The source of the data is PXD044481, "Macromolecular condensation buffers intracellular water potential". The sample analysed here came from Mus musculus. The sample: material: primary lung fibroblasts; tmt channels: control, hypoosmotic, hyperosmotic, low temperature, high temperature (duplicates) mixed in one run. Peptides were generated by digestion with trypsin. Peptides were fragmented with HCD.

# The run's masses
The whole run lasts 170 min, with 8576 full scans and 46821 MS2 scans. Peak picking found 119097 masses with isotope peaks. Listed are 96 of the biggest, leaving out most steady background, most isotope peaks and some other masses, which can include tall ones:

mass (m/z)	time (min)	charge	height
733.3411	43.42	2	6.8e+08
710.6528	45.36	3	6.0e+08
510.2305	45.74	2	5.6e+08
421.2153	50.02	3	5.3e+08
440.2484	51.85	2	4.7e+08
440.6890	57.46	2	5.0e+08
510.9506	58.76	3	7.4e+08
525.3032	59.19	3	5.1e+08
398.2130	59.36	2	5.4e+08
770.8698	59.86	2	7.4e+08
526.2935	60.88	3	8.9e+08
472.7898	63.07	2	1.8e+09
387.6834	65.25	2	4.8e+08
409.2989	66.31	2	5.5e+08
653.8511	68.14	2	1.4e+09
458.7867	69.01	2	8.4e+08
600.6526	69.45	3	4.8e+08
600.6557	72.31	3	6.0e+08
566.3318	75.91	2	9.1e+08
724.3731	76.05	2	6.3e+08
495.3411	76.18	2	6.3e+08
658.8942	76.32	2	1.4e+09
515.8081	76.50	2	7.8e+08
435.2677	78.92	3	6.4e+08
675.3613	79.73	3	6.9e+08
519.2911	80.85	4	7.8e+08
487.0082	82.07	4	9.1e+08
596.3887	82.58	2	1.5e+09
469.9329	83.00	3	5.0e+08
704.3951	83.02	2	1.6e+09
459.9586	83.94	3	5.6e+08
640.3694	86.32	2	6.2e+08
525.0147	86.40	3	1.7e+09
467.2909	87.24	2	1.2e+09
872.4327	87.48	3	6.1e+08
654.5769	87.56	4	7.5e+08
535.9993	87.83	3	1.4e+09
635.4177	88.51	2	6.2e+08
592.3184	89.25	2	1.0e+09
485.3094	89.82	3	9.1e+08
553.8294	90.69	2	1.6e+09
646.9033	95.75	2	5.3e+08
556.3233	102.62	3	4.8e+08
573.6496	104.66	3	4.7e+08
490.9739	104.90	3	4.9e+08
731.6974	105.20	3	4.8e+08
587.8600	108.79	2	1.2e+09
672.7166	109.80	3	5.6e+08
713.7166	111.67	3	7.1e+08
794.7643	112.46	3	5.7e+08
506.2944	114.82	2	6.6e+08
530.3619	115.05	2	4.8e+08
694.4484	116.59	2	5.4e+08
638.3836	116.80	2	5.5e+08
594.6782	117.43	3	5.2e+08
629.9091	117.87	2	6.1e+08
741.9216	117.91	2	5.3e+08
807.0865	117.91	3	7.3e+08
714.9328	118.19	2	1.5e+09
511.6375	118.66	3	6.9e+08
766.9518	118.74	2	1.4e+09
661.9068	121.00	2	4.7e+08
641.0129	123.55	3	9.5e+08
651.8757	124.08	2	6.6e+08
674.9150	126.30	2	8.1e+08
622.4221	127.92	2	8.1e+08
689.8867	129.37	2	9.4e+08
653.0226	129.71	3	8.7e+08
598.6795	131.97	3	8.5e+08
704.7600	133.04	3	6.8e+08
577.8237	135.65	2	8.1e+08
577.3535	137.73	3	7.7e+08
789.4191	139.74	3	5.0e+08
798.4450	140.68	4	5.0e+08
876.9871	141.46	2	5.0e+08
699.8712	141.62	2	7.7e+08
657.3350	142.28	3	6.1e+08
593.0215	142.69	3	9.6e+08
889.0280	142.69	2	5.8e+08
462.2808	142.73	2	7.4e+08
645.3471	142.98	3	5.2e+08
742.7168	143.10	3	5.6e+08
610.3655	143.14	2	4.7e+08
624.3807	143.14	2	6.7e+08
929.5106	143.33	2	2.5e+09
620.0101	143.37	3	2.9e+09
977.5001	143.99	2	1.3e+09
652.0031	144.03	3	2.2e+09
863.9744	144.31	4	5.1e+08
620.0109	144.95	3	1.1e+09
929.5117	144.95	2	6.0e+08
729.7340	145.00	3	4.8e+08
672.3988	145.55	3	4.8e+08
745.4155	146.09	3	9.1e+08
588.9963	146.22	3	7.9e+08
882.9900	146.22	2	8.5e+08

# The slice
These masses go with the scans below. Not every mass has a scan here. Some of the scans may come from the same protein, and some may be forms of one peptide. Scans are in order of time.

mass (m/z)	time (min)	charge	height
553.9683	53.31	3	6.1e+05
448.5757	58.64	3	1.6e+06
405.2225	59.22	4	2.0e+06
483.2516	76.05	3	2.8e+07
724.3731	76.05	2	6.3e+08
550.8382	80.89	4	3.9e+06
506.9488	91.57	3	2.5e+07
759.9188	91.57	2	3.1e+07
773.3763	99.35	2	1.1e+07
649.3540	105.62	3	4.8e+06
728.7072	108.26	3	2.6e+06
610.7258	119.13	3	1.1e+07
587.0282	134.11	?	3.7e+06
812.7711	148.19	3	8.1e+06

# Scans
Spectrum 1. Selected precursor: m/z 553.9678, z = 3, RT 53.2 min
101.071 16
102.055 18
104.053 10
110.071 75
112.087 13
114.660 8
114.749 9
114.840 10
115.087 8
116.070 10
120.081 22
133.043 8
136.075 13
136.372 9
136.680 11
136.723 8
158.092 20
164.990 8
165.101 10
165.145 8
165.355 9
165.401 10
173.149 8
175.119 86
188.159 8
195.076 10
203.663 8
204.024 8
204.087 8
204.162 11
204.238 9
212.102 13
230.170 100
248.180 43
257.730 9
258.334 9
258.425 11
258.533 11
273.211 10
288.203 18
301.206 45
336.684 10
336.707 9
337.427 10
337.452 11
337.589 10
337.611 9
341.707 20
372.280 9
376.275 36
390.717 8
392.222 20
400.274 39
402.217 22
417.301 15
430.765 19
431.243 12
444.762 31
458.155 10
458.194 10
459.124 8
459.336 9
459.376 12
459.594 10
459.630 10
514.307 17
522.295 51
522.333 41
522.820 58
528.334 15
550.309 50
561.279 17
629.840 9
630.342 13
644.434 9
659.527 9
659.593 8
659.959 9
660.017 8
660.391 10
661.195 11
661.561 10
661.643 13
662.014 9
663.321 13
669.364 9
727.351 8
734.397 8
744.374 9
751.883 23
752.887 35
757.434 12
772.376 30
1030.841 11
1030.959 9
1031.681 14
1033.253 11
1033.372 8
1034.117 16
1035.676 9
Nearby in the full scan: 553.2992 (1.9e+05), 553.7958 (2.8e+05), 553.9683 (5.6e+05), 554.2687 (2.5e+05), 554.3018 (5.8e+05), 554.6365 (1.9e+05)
Rank 1: [+229.1629]-GDK[+229.1629]EPNPASMR
Confidence: long shot
Protein: Ral GTPase-activating protein subunit beta (Ralgapb, Q8BQZ4), if the peptide is right
Identified fragments:
- 175.12: y1
- 561.28: y5
- 772.38: y7
- 629.84: y9^2
- 402.22: b2
- 444.76: b4^2
- 550.31: b6^2
- 158.09: y1-17
- 102.06: immonium E
- 104.05: immonium M
- 112.09: immonium R-17
- 230.17: tag ion
- 630.34: y9^2+i

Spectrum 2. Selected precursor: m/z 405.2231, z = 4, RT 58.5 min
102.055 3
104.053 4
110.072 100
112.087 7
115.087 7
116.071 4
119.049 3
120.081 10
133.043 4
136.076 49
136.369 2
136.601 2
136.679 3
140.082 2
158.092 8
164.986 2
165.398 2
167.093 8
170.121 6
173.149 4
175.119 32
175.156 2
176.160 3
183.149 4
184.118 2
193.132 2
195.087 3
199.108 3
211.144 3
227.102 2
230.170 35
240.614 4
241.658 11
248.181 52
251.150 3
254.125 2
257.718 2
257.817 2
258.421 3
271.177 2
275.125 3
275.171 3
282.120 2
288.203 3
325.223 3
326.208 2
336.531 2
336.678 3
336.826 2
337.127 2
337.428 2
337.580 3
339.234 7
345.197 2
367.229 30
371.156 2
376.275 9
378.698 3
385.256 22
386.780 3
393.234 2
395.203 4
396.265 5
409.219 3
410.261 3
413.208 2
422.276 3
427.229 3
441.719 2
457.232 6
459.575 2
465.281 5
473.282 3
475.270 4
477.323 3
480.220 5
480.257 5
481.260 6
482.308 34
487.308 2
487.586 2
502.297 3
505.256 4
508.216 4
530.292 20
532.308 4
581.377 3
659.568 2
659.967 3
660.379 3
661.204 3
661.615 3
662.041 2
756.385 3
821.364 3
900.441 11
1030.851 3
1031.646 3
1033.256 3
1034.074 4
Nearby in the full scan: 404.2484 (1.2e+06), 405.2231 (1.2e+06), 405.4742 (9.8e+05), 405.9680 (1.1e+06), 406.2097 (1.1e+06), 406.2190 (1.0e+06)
Rank 1: [+229.1629]-HYPESGHVPPLR
Confidence: near certain
Protein: Nidogen-2 (Nid2, O88322)
Identified fragments:
- 175.12: y1
- 288.20: y2
- 385.26: y3
- 193.13: y3^2
- 482.31: y4
- 241.66: y4^2
- 581.38: y5
- 367.23: b1
- 184.12: b1^2
- 530.29: b2
- 756.39: b4
- 378.70: b4^2
- 900.44: b6
- 158.09: y1-17
- 271.18: y2-17
- 465.28: y4-17
- 413.21: b5-18^2
- 441.72: b6-18^2
- 339.23: a1
- 502.30: a2
- 167.09: int. GH-28
- 183.15: int. PL-28
- 195.09: int. GH
- 199.11: int. PE-28
- 211.14: int. PL
- 227.10: int. PE
- 282.12: int. SGH
- 371.16: int. PESG
- 508.22: int. PESGH
- 102.06: immonium E
- 110.07: immonium H
- 112.09: immonium R-17
- 136.08: immonium Y
- 230.17: tag ion

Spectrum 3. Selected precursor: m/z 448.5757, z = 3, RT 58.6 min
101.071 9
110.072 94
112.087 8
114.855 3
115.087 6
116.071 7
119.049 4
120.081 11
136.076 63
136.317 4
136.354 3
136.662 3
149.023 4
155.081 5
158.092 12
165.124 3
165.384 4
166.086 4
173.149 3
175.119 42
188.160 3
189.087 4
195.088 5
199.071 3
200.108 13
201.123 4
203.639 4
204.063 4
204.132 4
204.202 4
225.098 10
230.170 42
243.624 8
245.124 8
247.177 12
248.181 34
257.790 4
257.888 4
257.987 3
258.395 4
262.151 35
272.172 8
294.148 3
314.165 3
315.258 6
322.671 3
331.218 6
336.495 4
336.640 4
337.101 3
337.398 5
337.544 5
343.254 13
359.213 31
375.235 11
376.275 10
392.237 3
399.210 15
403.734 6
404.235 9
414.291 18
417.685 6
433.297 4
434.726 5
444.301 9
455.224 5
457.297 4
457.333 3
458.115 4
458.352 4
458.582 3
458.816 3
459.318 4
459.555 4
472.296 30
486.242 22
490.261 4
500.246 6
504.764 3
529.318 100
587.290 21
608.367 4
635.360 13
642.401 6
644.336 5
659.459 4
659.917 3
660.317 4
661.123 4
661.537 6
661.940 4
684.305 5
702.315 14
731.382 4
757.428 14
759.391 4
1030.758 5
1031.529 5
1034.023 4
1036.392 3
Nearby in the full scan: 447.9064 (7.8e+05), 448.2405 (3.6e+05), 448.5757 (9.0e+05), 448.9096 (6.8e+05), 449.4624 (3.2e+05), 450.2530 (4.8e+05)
Rank 1: [+229.1629]-LADIDTSHSR
Confidence: near certain
Protein: Nidogen-2 (Nid2, O88322)
Identified fragments:
- 175.12: y1
- 262.15: y2
- 399.21: y3
- 200.11: y3^2
- 486.24: y4
- 243.62: y4^2
- 587.29: y5
- 294.15: y5^2
- 702.32: y6
- 343.25: b1
- 414.29: b2
- 529.32: b3
- 642.40: b4
- 757.43: b5
- 158.09: y1-17
- 245.12: y2-17
- 684.31: y6-18
- 315.26: a1
- 189.09: int. TS
- 225.10: int. SH
- 110.07: immonium H
- 112.09: immonium R-17
- 230.17: tag ion

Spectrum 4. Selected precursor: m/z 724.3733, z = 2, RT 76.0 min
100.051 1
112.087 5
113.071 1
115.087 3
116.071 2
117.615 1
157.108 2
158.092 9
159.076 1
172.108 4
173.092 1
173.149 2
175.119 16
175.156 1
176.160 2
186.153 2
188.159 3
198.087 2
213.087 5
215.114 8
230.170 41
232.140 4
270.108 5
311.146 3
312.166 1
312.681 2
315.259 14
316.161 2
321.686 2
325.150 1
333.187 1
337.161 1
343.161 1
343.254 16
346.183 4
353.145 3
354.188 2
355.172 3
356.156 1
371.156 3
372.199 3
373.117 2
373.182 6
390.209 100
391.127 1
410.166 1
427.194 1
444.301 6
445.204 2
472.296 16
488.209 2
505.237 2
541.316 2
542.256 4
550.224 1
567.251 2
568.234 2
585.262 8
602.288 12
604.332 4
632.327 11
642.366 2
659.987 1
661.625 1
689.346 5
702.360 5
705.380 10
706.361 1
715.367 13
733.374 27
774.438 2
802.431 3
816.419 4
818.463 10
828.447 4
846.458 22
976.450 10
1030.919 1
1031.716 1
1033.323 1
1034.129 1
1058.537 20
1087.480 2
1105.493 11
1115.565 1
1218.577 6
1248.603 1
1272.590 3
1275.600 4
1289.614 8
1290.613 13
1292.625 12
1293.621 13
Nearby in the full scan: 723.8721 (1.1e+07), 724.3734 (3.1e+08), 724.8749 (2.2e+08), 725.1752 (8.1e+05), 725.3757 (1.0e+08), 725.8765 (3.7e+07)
Rank 1: [+229.1629]-LEC[+57.0215]TLPDGTGR
Confidence: near certain
Protein: Nidogen-2 (Nid2, O88322)
Identified fragments:
- 175.12: y1
- 232.14: y2
- 333.19: y3
- 390.21: y4
- 505.24: y5
- 602.29: y6
- 715.37: y7
- 816.42: y8
- 976.45: y9
- 1105.49: y10
- 343.25: b1
- 472.30: b2
- 632.33: b3
- 733.37: b4
- 846.46: b5
- 1058.54: b7
- 1115.57: b8
- 157.11: y1-18
- 158.09: y1-17
- 215.11: y2-17
- 316.16: y3-17
- 372.20: y4-18
- 373.18: y4-17
- 488.21: y5-17
- 585.26: y6-17
- 1087.48: y10-18
- 828.45: b5-18
- 315.26: a1
- 444.30: a2
- 604.33: a3
- 705.38: a4
- 818.46: a5
- 159.08: int. GT
- 213.09: int. PD
- 270.11: int. PDG
- 371.16: int. PDGT
- 373.12: int. EC[+57.0215]T-18
- 391.13: int. EC[+57.0215]T
- 112.09: immonium R-17
- 230.17: tag ion

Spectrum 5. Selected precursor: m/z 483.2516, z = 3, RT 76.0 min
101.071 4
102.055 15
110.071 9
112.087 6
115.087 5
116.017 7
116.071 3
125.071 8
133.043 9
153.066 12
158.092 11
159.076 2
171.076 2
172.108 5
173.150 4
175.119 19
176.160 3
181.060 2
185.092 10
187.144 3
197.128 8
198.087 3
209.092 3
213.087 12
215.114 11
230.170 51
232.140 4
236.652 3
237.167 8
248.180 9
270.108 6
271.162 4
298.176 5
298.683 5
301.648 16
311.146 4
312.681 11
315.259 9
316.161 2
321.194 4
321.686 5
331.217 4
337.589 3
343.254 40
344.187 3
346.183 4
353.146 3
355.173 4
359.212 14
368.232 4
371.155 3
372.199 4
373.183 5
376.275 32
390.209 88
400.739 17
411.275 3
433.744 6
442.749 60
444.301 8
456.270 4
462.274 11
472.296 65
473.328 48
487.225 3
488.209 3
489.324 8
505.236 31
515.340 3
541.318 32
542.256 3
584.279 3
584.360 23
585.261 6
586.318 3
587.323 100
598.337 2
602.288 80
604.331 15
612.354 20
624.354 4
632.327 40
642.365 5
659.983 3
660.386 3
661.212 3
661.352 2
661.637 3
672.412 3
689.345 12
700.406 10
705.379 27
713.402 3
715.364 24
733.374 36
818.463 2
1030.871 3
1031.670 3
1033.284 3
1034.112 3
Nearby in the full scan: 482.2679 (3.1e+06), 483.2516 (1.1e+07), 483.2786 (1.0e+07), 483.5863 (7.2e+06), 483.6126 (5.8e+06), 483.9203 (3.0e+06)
Same neutral mass as scan 4, at another charge and at about the same time. Shared peaks include scan 4's b2, b3, b4, y1, y2, y4, y5 and y6.
Rank 1: [+229.1629]-LEC[+57.0215]TLPDGTGR
Confidence: near certain
Protein: Nidogen-2 (Nid2, O88322)
Identified fragments:
- 175.12: y1
- 232.14: y2
- 390.21: y4
- 505.24: y5
- 602.29: y6
- 301.65: y6^2
- 343.25: b1
- 472.30: b2
- 632.33: b3
- 733.37: b4
- 158.09: y1-17
- 215.11: y2-17
- 316.16: y3-17
- 372.20: y4-18
- 373.18: y4-17
- 487.23: y5-18
- 488.21: y5-17
- 584.28: y6-18
- 585.26: y6-17
- 315.26: a1
- 444.30: a2
- 604.33: a3
- 705.38: a4
- 159.08: int. GT
- 185.09: int. PD-28
- 213.09: int. PD
- 270.11: int. PDG
- 371.16: int. PDGT
- 102.06: immonium E
- 112.09: immonium R-17
- 133.04: immonium C(cam)
- 230.17: tag ion

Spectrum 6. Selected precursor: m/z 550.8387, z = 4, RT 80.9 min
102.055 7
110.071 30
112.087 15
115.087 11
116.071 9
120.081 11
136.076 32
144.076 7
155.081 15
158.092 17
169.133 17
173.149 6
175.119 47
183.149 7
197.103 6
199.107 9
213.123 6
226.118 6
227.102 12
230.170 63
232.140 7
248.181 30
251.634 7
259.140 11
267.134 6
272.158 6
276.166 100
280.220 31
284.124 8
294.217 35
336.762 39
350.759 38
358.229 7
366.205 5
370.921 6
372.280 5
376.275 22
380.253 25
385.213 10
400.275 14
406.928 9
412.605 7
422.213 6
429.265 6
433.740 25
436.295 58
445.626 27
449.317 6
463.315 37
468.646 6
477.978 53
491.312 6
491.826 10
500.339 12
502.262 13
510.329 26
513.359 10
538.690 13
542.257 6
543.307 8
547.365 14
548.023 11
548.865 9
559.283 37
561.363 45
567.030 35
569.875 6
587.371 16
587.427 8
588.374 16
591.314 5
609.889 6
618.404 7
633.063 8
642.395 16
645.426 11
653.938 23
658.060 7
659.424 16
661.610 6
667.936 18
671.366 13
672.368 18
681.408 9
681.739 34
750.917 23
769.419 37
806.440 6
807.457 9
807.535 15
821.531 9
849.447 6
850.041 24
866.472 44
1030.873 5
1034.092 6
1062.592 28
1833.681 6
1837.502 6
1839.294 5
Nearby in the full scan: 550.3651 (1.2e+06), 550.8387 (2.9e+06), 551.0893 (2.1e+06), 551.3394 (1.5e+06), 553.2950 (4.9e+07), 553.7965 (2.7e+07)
Rank 1: [+229.1629]-K[+229.1629]LPQGRPVPPLGPETR
Confidence: near certain
Protein: Ral GTPase-activating protein subunit beta (Ralgapb, Q8BQZ4)
Identified fragments:
- 175.12: y1
- 276.17: y2
- 502.26: y4
- 251.63: y4^2
- 559.28: y5
- 672.37: y6
- 769.42: y7
- 385.21: y7^2
- 866.47: y8
- 433.74: y8^2
- 1062.59: y10
- 750.92: y14^2
- 807.46: y15^2
- 587.43: b1
- 294.22: b1^2
- 350.76: b2^2
- 463.32: b4^2
- 491.83: b5^2
- 569.88: b6^2
- 380.25: b6^3
- 618.40: b7^2
- 412.61: b7^3
- 667.94: b8^2
- 445.63: b8^3
- 477.98: b9^3
- 510.33: b10^3
- 821.53: b11^2
- 548.02: b11^3
- 850.04: b12^2
- 567.03: b12^3
- 642.40: b14^3
- 158.09: y1-17
- 259.14: y2-17
- 542.26: y5-17
- 849.45: y8-17
- 561.36: b6-17^2
- 609.89: b7-17^2
- 659.42: b8-17^2
- 155.08: int. GP
- 199.11: int. PE-28
- 226.12: int. PQ
- 227.10: int. PE
- 284.12: int. GPE
- 591.31: int. PPLGPE
- 102.06: immonium E
- 112.09: immonium R-17
- 230.17: tag ion

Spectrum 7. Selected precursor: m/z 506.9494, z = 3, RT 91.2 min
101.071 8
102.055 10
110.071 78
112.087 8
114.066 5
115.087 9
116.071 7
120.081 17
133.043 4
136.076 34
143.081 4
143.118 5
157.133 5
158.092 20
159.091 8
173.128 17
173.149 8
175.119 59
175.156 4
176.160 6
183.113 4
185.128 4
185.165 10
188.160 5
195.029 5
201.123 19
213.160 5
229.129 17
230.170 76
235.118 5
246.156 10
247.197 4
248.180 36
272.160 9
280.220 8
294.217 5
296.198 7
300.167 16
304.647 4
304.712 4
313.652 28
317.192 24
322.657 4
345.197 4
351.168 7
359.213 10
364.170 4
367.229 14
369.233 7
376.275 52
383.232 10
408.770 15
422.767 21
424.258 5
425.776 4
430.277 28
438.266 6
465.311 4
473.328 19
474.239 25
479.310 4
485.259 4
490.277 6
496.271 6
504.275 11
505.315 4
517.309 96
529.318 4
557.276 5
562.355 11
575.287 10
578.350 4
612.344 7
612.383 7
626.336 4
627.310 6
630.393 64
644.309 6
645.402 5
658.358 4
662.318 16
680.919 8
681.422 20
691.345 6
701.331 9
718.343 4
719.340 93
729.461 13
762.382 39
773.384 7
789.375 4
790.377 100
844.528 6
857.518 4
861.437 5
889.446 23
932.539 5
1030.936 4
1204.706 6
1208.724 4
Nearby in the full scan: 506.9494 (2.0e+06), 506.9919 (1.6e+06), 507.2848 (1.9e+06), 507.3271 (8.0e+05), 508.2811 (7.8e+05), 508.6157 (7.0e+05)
Rank 1: [+229.1629]-EDTSGAVLSLAAR
Confidence: near certain
Protein: Nidogen-2 (Nid2, O88322)
Identified fragments:
- 175.12: y1
- 246.16: y2
- 317.19: y3
- 430.28: y4
- 517.31: y5
- 630.39: y6
- 729.46: y7
- 857.52: y9
- 359.21: b1
- 474.24: b2
- 575.29: b3
- 662.32: b4
- 719.34: b5
- 790.38: b6
- 889.45: b7
- 158.09: y1-17
- 229.13: y2-17
- 300.17: y3-17
- 612.38: y6-18
- 557.28: b3-18
- 644.31: b4-18
- 701.33: b5-18
- 691.35: a5
- 762.38: a6
- 115.09: int. AA-28
- 143.08: int. AA
- 157.13: int. LA-28
- 173.13: int. LS-28
- 183.11: int. LS-18
- 185.13: int. LA
- 185.17: int. VL-28
- 201.12: int. LS
- 213.16: int. VL
- 272.16: int. SLA
- 102.06: immonium E
- 112.09: immonium R-17
- 230.17: tag ion

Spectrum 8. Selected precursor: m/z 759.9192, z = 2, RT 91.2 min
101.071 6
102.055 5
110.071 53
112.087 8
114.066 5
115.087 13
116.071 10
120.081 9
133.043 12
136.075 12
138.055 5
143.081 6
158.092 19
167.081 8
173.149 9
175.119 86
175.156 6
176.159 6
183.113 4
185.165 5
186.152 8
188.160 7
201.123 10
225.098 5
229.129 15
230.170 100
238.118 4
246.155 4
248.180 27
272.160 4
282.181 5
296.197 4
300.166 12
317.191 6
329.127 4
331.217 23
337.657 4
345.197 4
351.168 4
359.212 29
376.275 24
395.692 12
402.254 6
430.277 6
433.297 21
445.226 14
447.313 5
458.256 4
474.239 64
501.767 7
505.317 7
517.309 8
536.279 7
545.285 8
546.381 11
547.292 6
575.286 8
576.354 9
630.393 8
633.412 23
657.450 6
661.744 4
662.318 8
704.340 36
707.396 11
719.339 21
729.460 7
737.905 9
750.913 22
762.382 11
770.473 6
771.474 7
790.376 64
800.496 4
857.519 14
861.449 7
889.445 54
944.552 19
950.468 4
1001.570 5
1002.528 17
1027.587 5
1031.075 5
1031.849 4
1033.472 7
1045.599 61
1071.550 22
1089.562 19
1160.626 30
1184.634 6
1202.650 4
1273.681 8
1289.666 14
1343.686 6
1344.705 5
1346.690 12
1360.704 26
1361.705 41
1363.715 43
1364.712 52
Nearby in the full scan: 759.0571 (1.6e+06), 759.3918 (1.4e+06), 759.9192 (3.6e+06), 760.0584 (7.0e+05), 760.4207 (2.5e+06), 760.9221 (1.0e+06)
The same neutral mass as scan 7, at another charge and at about the same time. The peaks in common include that scan's y1, y2, y3, y4, y5, y6, y7 and y9.
Rank 1: [+229.1629]-EDTSGAVLSLAAR
Confidence: near certain
Protein: Nidogen-2 (Nid2, O88322)
Identified fragments:
- 175.12: y1
- 246.16: y2
- 317.19: y3
- 430.28: y4
- 517.31: y5
- 630.39: y6
- 729.46: y7
- 800.50: y8
- 857.52: y9
- 944.55: y10
- 1045.60: y11
- 1160.63: y12
- 359.21: b1
- 474.24: b2
- 575.29: b3
- 662.32: b4
- 719.34: b5
- 790.38: b6
- 889.45: b7
- 1002.53: b8
- 1089.56: b9
- 1202.65: b10
- 1273.68: b11
- 158.09: y1-17
- 229.13: y2-17
- 300.17: y3-17
- 1027.59: y11-18
- 1071.55: b9-18
- 1184.63: b10-18
- 331.22: a1
- 547.29: a3
- 762.38: a6
- 861.45: a7
- 750.91: parent-18^2
- 115.09: int. AA-28
- 143.08: int. AA
- 183.11: int. LS-18
- 201.12: int. LS
- 272.16: int. SLA
- 102.06: immonium E
- 112.09: immonium R-17
- 230.17: tag ion

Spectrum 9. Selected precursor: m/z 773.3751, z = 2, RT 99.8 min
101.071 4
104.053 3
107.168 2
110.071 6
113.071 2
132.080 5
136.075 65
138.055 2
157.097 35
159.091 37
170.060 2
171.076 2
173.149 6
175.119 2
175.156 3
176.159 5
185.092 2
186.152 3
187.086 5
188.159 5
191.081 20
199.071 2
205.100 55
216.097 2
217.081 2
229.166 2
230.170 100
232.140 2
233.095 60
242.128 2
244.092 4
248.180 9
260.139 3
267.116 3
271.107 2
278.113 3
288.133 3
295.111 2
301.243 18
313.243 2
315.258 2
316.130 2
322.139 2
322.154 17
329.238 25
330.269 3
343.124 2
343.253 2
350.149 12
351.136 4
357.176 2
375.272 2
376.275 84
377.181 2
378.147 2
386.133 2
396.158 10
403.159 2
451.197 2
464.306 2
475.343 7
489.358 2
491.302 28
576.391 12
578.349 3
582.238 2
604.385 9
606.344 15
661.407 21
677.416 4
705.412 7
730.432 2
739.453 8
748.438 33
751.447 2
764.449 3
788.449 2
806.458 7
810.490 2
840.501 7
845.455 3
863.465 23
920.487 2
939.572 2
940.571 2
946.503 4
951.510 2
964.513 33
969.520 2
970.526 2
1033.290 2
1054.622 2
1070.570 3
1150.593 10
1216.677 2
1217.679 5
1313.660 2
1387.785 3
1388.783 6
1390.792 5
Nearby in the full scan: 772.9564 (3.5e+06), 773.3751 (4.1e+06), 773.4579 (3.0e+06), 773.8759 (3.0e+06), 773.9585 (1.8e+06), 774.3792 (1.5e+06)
Rank 1: TMYWTDSGLDK[+229.1629]
Confidence: near certain
Protein: Nidogen-2 (Nid2, O88322)
Identified fragments:
- 376.28: y1
- 491.30: y2
- 604.39: y3
- 661.41: y4
- 748.44: y5
- 863.47: y6
- 964.51: y7
- 1150.59: y8
- 1313.66: y9
- 233.10: b2
- 396.16: b3
- 582.24: b4
- 730.43: y5-18
- 845.46: y6-18
- 946.50: y7-18
- 378.15: b3-18
- 205.10: a2
- 199.07: int. TD-18
- 217.08: int. TD
- 260.14: int. WT-28
- 267.12: int. MY-28
- 288.13: int. WT
- 295.11: int. MY
- 322.15: int. YW-28
- 350.15: int. YW
- 403.16: int. WTD
- 451.20: int. YWT
- 104.05: immonium M
- 136.08: immonium Y
- 159.09: immonium W
- 230.17: tag ion

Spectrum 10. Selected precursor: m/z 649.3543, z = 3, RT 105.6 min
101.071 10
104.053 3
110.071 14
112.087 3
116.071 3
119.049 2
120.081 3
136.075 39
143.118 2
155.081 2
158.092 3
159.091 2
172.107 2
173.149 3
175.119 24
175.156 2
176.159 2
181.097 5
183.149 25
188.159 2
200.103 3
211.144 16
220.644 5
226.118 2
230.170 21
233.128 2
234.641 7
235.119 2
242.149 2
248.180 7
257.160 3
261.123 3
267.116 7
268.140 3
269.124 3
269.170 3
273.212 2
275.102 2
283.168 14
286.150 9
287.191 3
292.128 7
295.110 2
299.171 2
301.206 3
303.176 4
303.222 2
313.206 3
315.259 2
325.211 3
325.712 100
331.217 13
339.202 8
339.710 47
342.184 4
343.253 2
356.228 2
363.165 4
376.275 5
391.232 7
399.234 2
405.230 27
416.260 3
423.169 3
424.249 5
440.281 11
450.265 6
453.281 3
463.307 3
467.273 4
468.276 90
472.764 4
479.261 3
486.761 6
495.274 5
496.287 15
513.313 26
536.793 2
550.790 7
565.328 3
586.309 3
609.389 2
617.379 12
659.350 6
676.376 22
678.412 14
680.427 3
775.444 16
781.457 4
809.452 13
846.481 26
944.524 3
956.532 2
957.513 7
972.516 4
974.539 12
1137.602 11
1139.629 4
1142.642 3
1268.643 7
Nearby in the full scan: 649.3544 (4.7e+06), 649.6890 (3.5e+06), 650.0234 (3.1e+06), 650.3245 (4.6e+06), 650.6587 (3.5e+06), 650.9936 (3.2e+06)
Rank 1: [+229.1629]-THPLMYQAVYPLQR
Confidence: near certain
Protein: Semaphorin-3F (Sema3f, O88632)
Identified fragments:
- 175.12: y1
- 303.18: y2
- 416.26: y3
- 513.31: y4
- 257.16: y4^2
- 676.38: y5
- 775.44: y6
- 846.48: y7
- 974.54: y8
- 1137.60: y9
- 1268.64: y10
- 331.22: b1
- 468.28: b2
- 234.64: b2^2
- 565.33: b3
- 283.17: b3^2
- 678.41: b4
- 339.71: b4^2
- 809.45: b5
- 405.23: b5^2
- 972.52: b6
- 486.76: b6^2
- 550.79: b7^2
- 586.31: b8^2
- 158.09: y1-17
- 286.15: y2-17
- 399.23: y3-17
- 496.29: y4-17
- 659.35: y5-17
- 957.51: y8-17
- 479.26: y8-17^2
- 450.27: b2-18
- 303.22: a1
- 440.28: a2
- 781.46: a5
- 944.52: a6
- 172.11: int. QA-28
- 183.15: int. PL-28
- 200.10: int. QA
- 211.14: int. PL
- 233.13: int. YP-28
- 235.12: int. HP
- 242.15: int. LQ
- 261.12: int. YP
- 267.12: int. MY-28
- 292.13: int. YQ
- 295.11: int. MY
- 299.17: int. QAV
- 339.20: int. PLQ
- 342.18: int. PLM
- 363.17: int. YQA
- 423.17: int. MYQ
- 101.07: immonium Q
- 104.05: immonium M
- 110.07: immonium H
- 112.09: immonium R-17
- 136.08: immonium Y
- 230.17: tag ion

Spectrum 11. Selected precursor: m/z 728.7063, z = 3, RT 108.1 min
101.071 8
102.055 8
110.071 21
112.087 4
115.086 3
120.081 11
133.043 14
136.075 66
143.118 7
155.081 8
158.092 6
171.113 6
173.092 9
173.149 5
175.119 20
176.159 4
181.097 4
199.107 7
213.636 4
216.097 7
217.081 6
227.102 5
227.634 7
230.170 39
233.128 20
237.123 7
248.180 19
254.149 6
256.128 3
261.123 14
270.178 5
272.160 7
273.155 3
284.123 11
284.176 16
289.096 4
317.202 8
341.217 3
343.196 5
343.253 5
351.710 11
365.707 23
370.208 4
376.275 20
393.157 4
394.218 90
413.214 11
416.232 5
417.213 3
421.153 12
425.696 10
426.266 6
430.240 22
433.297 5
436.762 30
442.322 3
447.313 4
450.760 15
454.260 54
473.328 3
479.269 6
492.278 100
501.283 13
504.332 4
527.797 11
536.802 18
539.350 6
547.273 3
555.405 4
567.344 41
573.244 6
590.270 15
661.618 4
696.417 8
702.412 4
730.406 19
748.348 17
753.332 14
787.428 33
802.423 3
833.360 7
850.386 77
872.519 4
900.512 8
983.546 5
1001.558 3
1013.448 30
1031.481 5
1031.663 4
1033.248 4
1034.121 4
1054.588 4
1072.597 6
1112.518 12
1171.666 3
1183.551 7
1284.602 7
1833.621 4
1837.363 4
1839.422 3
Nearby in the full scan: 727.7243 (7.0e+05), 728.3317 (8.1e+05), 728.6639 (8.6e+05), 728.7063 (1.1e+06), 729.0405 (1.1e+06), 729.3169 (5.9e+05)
Rank 1: [+229.1629]-SHLYGITAVYPYC[+57.0215]PTGR
Confidence: near certain
Protein: Nidogen-2 (Nid2, O88322)
Identified fragments:
- 175.12: y1
- 430.24: y4
- 590.27: y5
- 753.33: y6
- 850.39: y7
- 425.70: y7^2
- 1013.45: y8
- 1112.52: y9
- 1183.55: y10
- 1284.60: y11
- 317.20: b1
- 454.26: b2
- 227.63: b2^2
- 567.34: b3
- 284.18: b3^2
- 730.41: b4
- 365.71: b4^2
- 787.43: b5
- 394.22: b5^2
- 900.51: b6
- 450.76: b6^2
- 1001.56: b7
- 501.28: b7^2
- 1072.60: b8
- 536.80: b8^2
- 1171.67: b9
- 158.09: y1-17
- 413.21: y4-17
- 573.24: y5-17
- 833.36: y7-17
- 983.55: b7-18
- 492.28: b7-18^2
- 1054.59: b8-18
- 527.80: b8-18^2
- 426.27: a2
- 539.35: a3
- 702.41: a4
- 872.52: a6
- 143.12: int. GI-28
- 155.08: int. TA-18
- 171.11: int. GI
- 173.09: int. TA
- 181.10: int. PT-18
- 199.11: int. PT
- 233.13: int. YP-28
- 254.15: int. GIT-18
- 256.13: int. PTG
- 261.12: int. YP
- 272.16: int. GIT
- 343.20: int. GITA
- 421.15: int. PYC[+57.0215]
- 110.07: immonium H
- 112.09: immonium R-17
- 133.04: immonium C(cam)
- 136.08: immonium Y
- 230.17: tag ion

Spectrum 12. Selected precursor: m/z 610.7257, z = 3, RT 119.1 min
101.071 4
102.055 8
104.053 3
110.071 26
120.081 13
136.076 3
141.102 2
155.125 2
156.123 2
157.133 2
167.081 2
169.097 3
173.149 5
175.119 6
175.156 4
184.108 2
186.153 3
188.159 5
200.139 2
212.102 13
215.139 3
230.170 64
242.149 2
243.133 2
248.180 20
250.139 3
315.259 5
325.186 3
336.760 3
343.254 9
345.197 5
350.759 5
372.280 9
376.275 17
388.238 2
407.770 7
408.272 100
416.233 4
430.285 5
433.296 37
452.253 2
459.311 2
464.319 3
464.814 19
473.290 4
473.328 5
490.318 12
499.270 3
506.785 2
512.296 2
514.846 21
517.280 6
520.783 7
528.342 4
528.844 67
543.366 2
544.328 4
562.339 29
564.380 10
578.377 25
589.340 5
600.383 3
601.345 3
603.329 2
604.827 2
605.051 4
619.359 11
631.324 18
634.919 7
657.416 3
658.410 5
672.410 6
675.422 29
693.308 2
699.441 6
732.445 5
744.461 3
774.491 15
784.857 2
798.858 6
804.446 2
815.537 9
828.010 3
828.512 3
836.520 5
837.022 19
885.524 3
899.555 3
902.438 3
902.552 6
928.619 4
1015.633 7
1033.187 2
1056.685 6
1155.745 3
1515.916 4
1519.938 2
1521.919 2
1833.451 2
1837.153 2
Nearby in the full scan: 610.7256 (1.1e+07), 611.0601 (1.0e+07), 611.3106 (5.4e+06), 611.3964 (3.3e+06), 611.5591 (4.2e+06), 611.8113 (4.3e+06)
Rank 1: [+229.1629]-LK[+229.1629]DIQVLEGK[+229.1629]
Confidence: near certain
Protein: NudC domain-containing protein 1 (Nudcd1, Q6PIP5)
Identified fragments:
- 376.28: y1
- 433.30: y2
- 562.34: y3
- 675.42: y4
- 774.49: y5
- 902.55: y6
- 1015.63: y7
- 744.46: y9^2
- 343.25: b1
- 350.76: b2^2
- 815.54: b3
- 408.27: b3^2
- 928.62: b4
- 464.81: b4^2
- 1056.69: b5
- 528.84: b5^2
- 1155.75: b6
- 578.38: b6^2
- 634.92: b7^2
- 699.44: b8^2
- 544.33: y3-18
- 657.42: y4-18
- 885.52: y6-17
- 315.26: a1
- 605.05: parent-17^3
- 215.14: int. LE-28
- 242.15: int. IQ
- 243.13: int. LE
- 473.29: int. K[+229.1629]D
- 101.07: immonium Q
- 102.06: immonium E
- 230.17: tag ion

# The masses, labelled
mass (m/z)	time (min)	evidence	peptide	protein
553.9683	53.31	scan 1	[+229.1629]-GDK[+229.1629]EPNPASMR (only a guess)	Ralgapb, if the peptide is right
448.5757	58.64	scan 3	[+229.1629]-LADIDTSHSR	Nid2
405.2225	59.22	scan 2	[+229.1629]-HYPESGHVPPLR	Nid2
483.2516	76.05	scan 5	[+229.1629]-LEC[+57.0215]TLPDGTGR	Nid2
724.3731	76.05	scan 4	[+229.1629]-LEC[+57.0215]TLPDGTGR	Nid2
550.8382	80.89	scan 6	[+229.1629]-K[+229.1629]LPQGRPVPPLGPETR	Ralgapb
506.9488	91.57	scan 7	[+229.1629]-EDTSGAVLSLAAR	Nid2
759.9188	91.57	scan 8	[+229.1629]-EDTSGAVLSLAAR	Nid2
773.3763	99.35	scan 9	TMYWTDSGLDK[+229.1629]	Nid2
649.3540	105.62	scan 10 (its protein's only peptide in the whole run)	[+229.1629]-THPLMYQAVYPLQR	Sema3f (rests on one peptide)
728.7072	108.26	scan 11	[+229.1629]-SHLYGITAVYPYC[+57.0215]PTGR	Nid2
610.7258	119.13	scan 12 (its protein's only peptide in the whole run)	[+229.1629]-LK[+229.1629]DIQVLEGK[+229.1629]	Nudcd1 (rests on one peptide)
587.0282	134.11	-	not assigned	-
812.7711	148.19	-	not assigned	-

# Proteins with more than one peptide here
- Scans 2, 3, 4, 5, 7, 8, 9 and 11: 6 peptides of Nidogen-2 (Nid2, O88322). These scans cover residues 110-119, 126-138, 471-482, 1227-1237, 1326-1336 and 1386-1402 of its 1403 residues.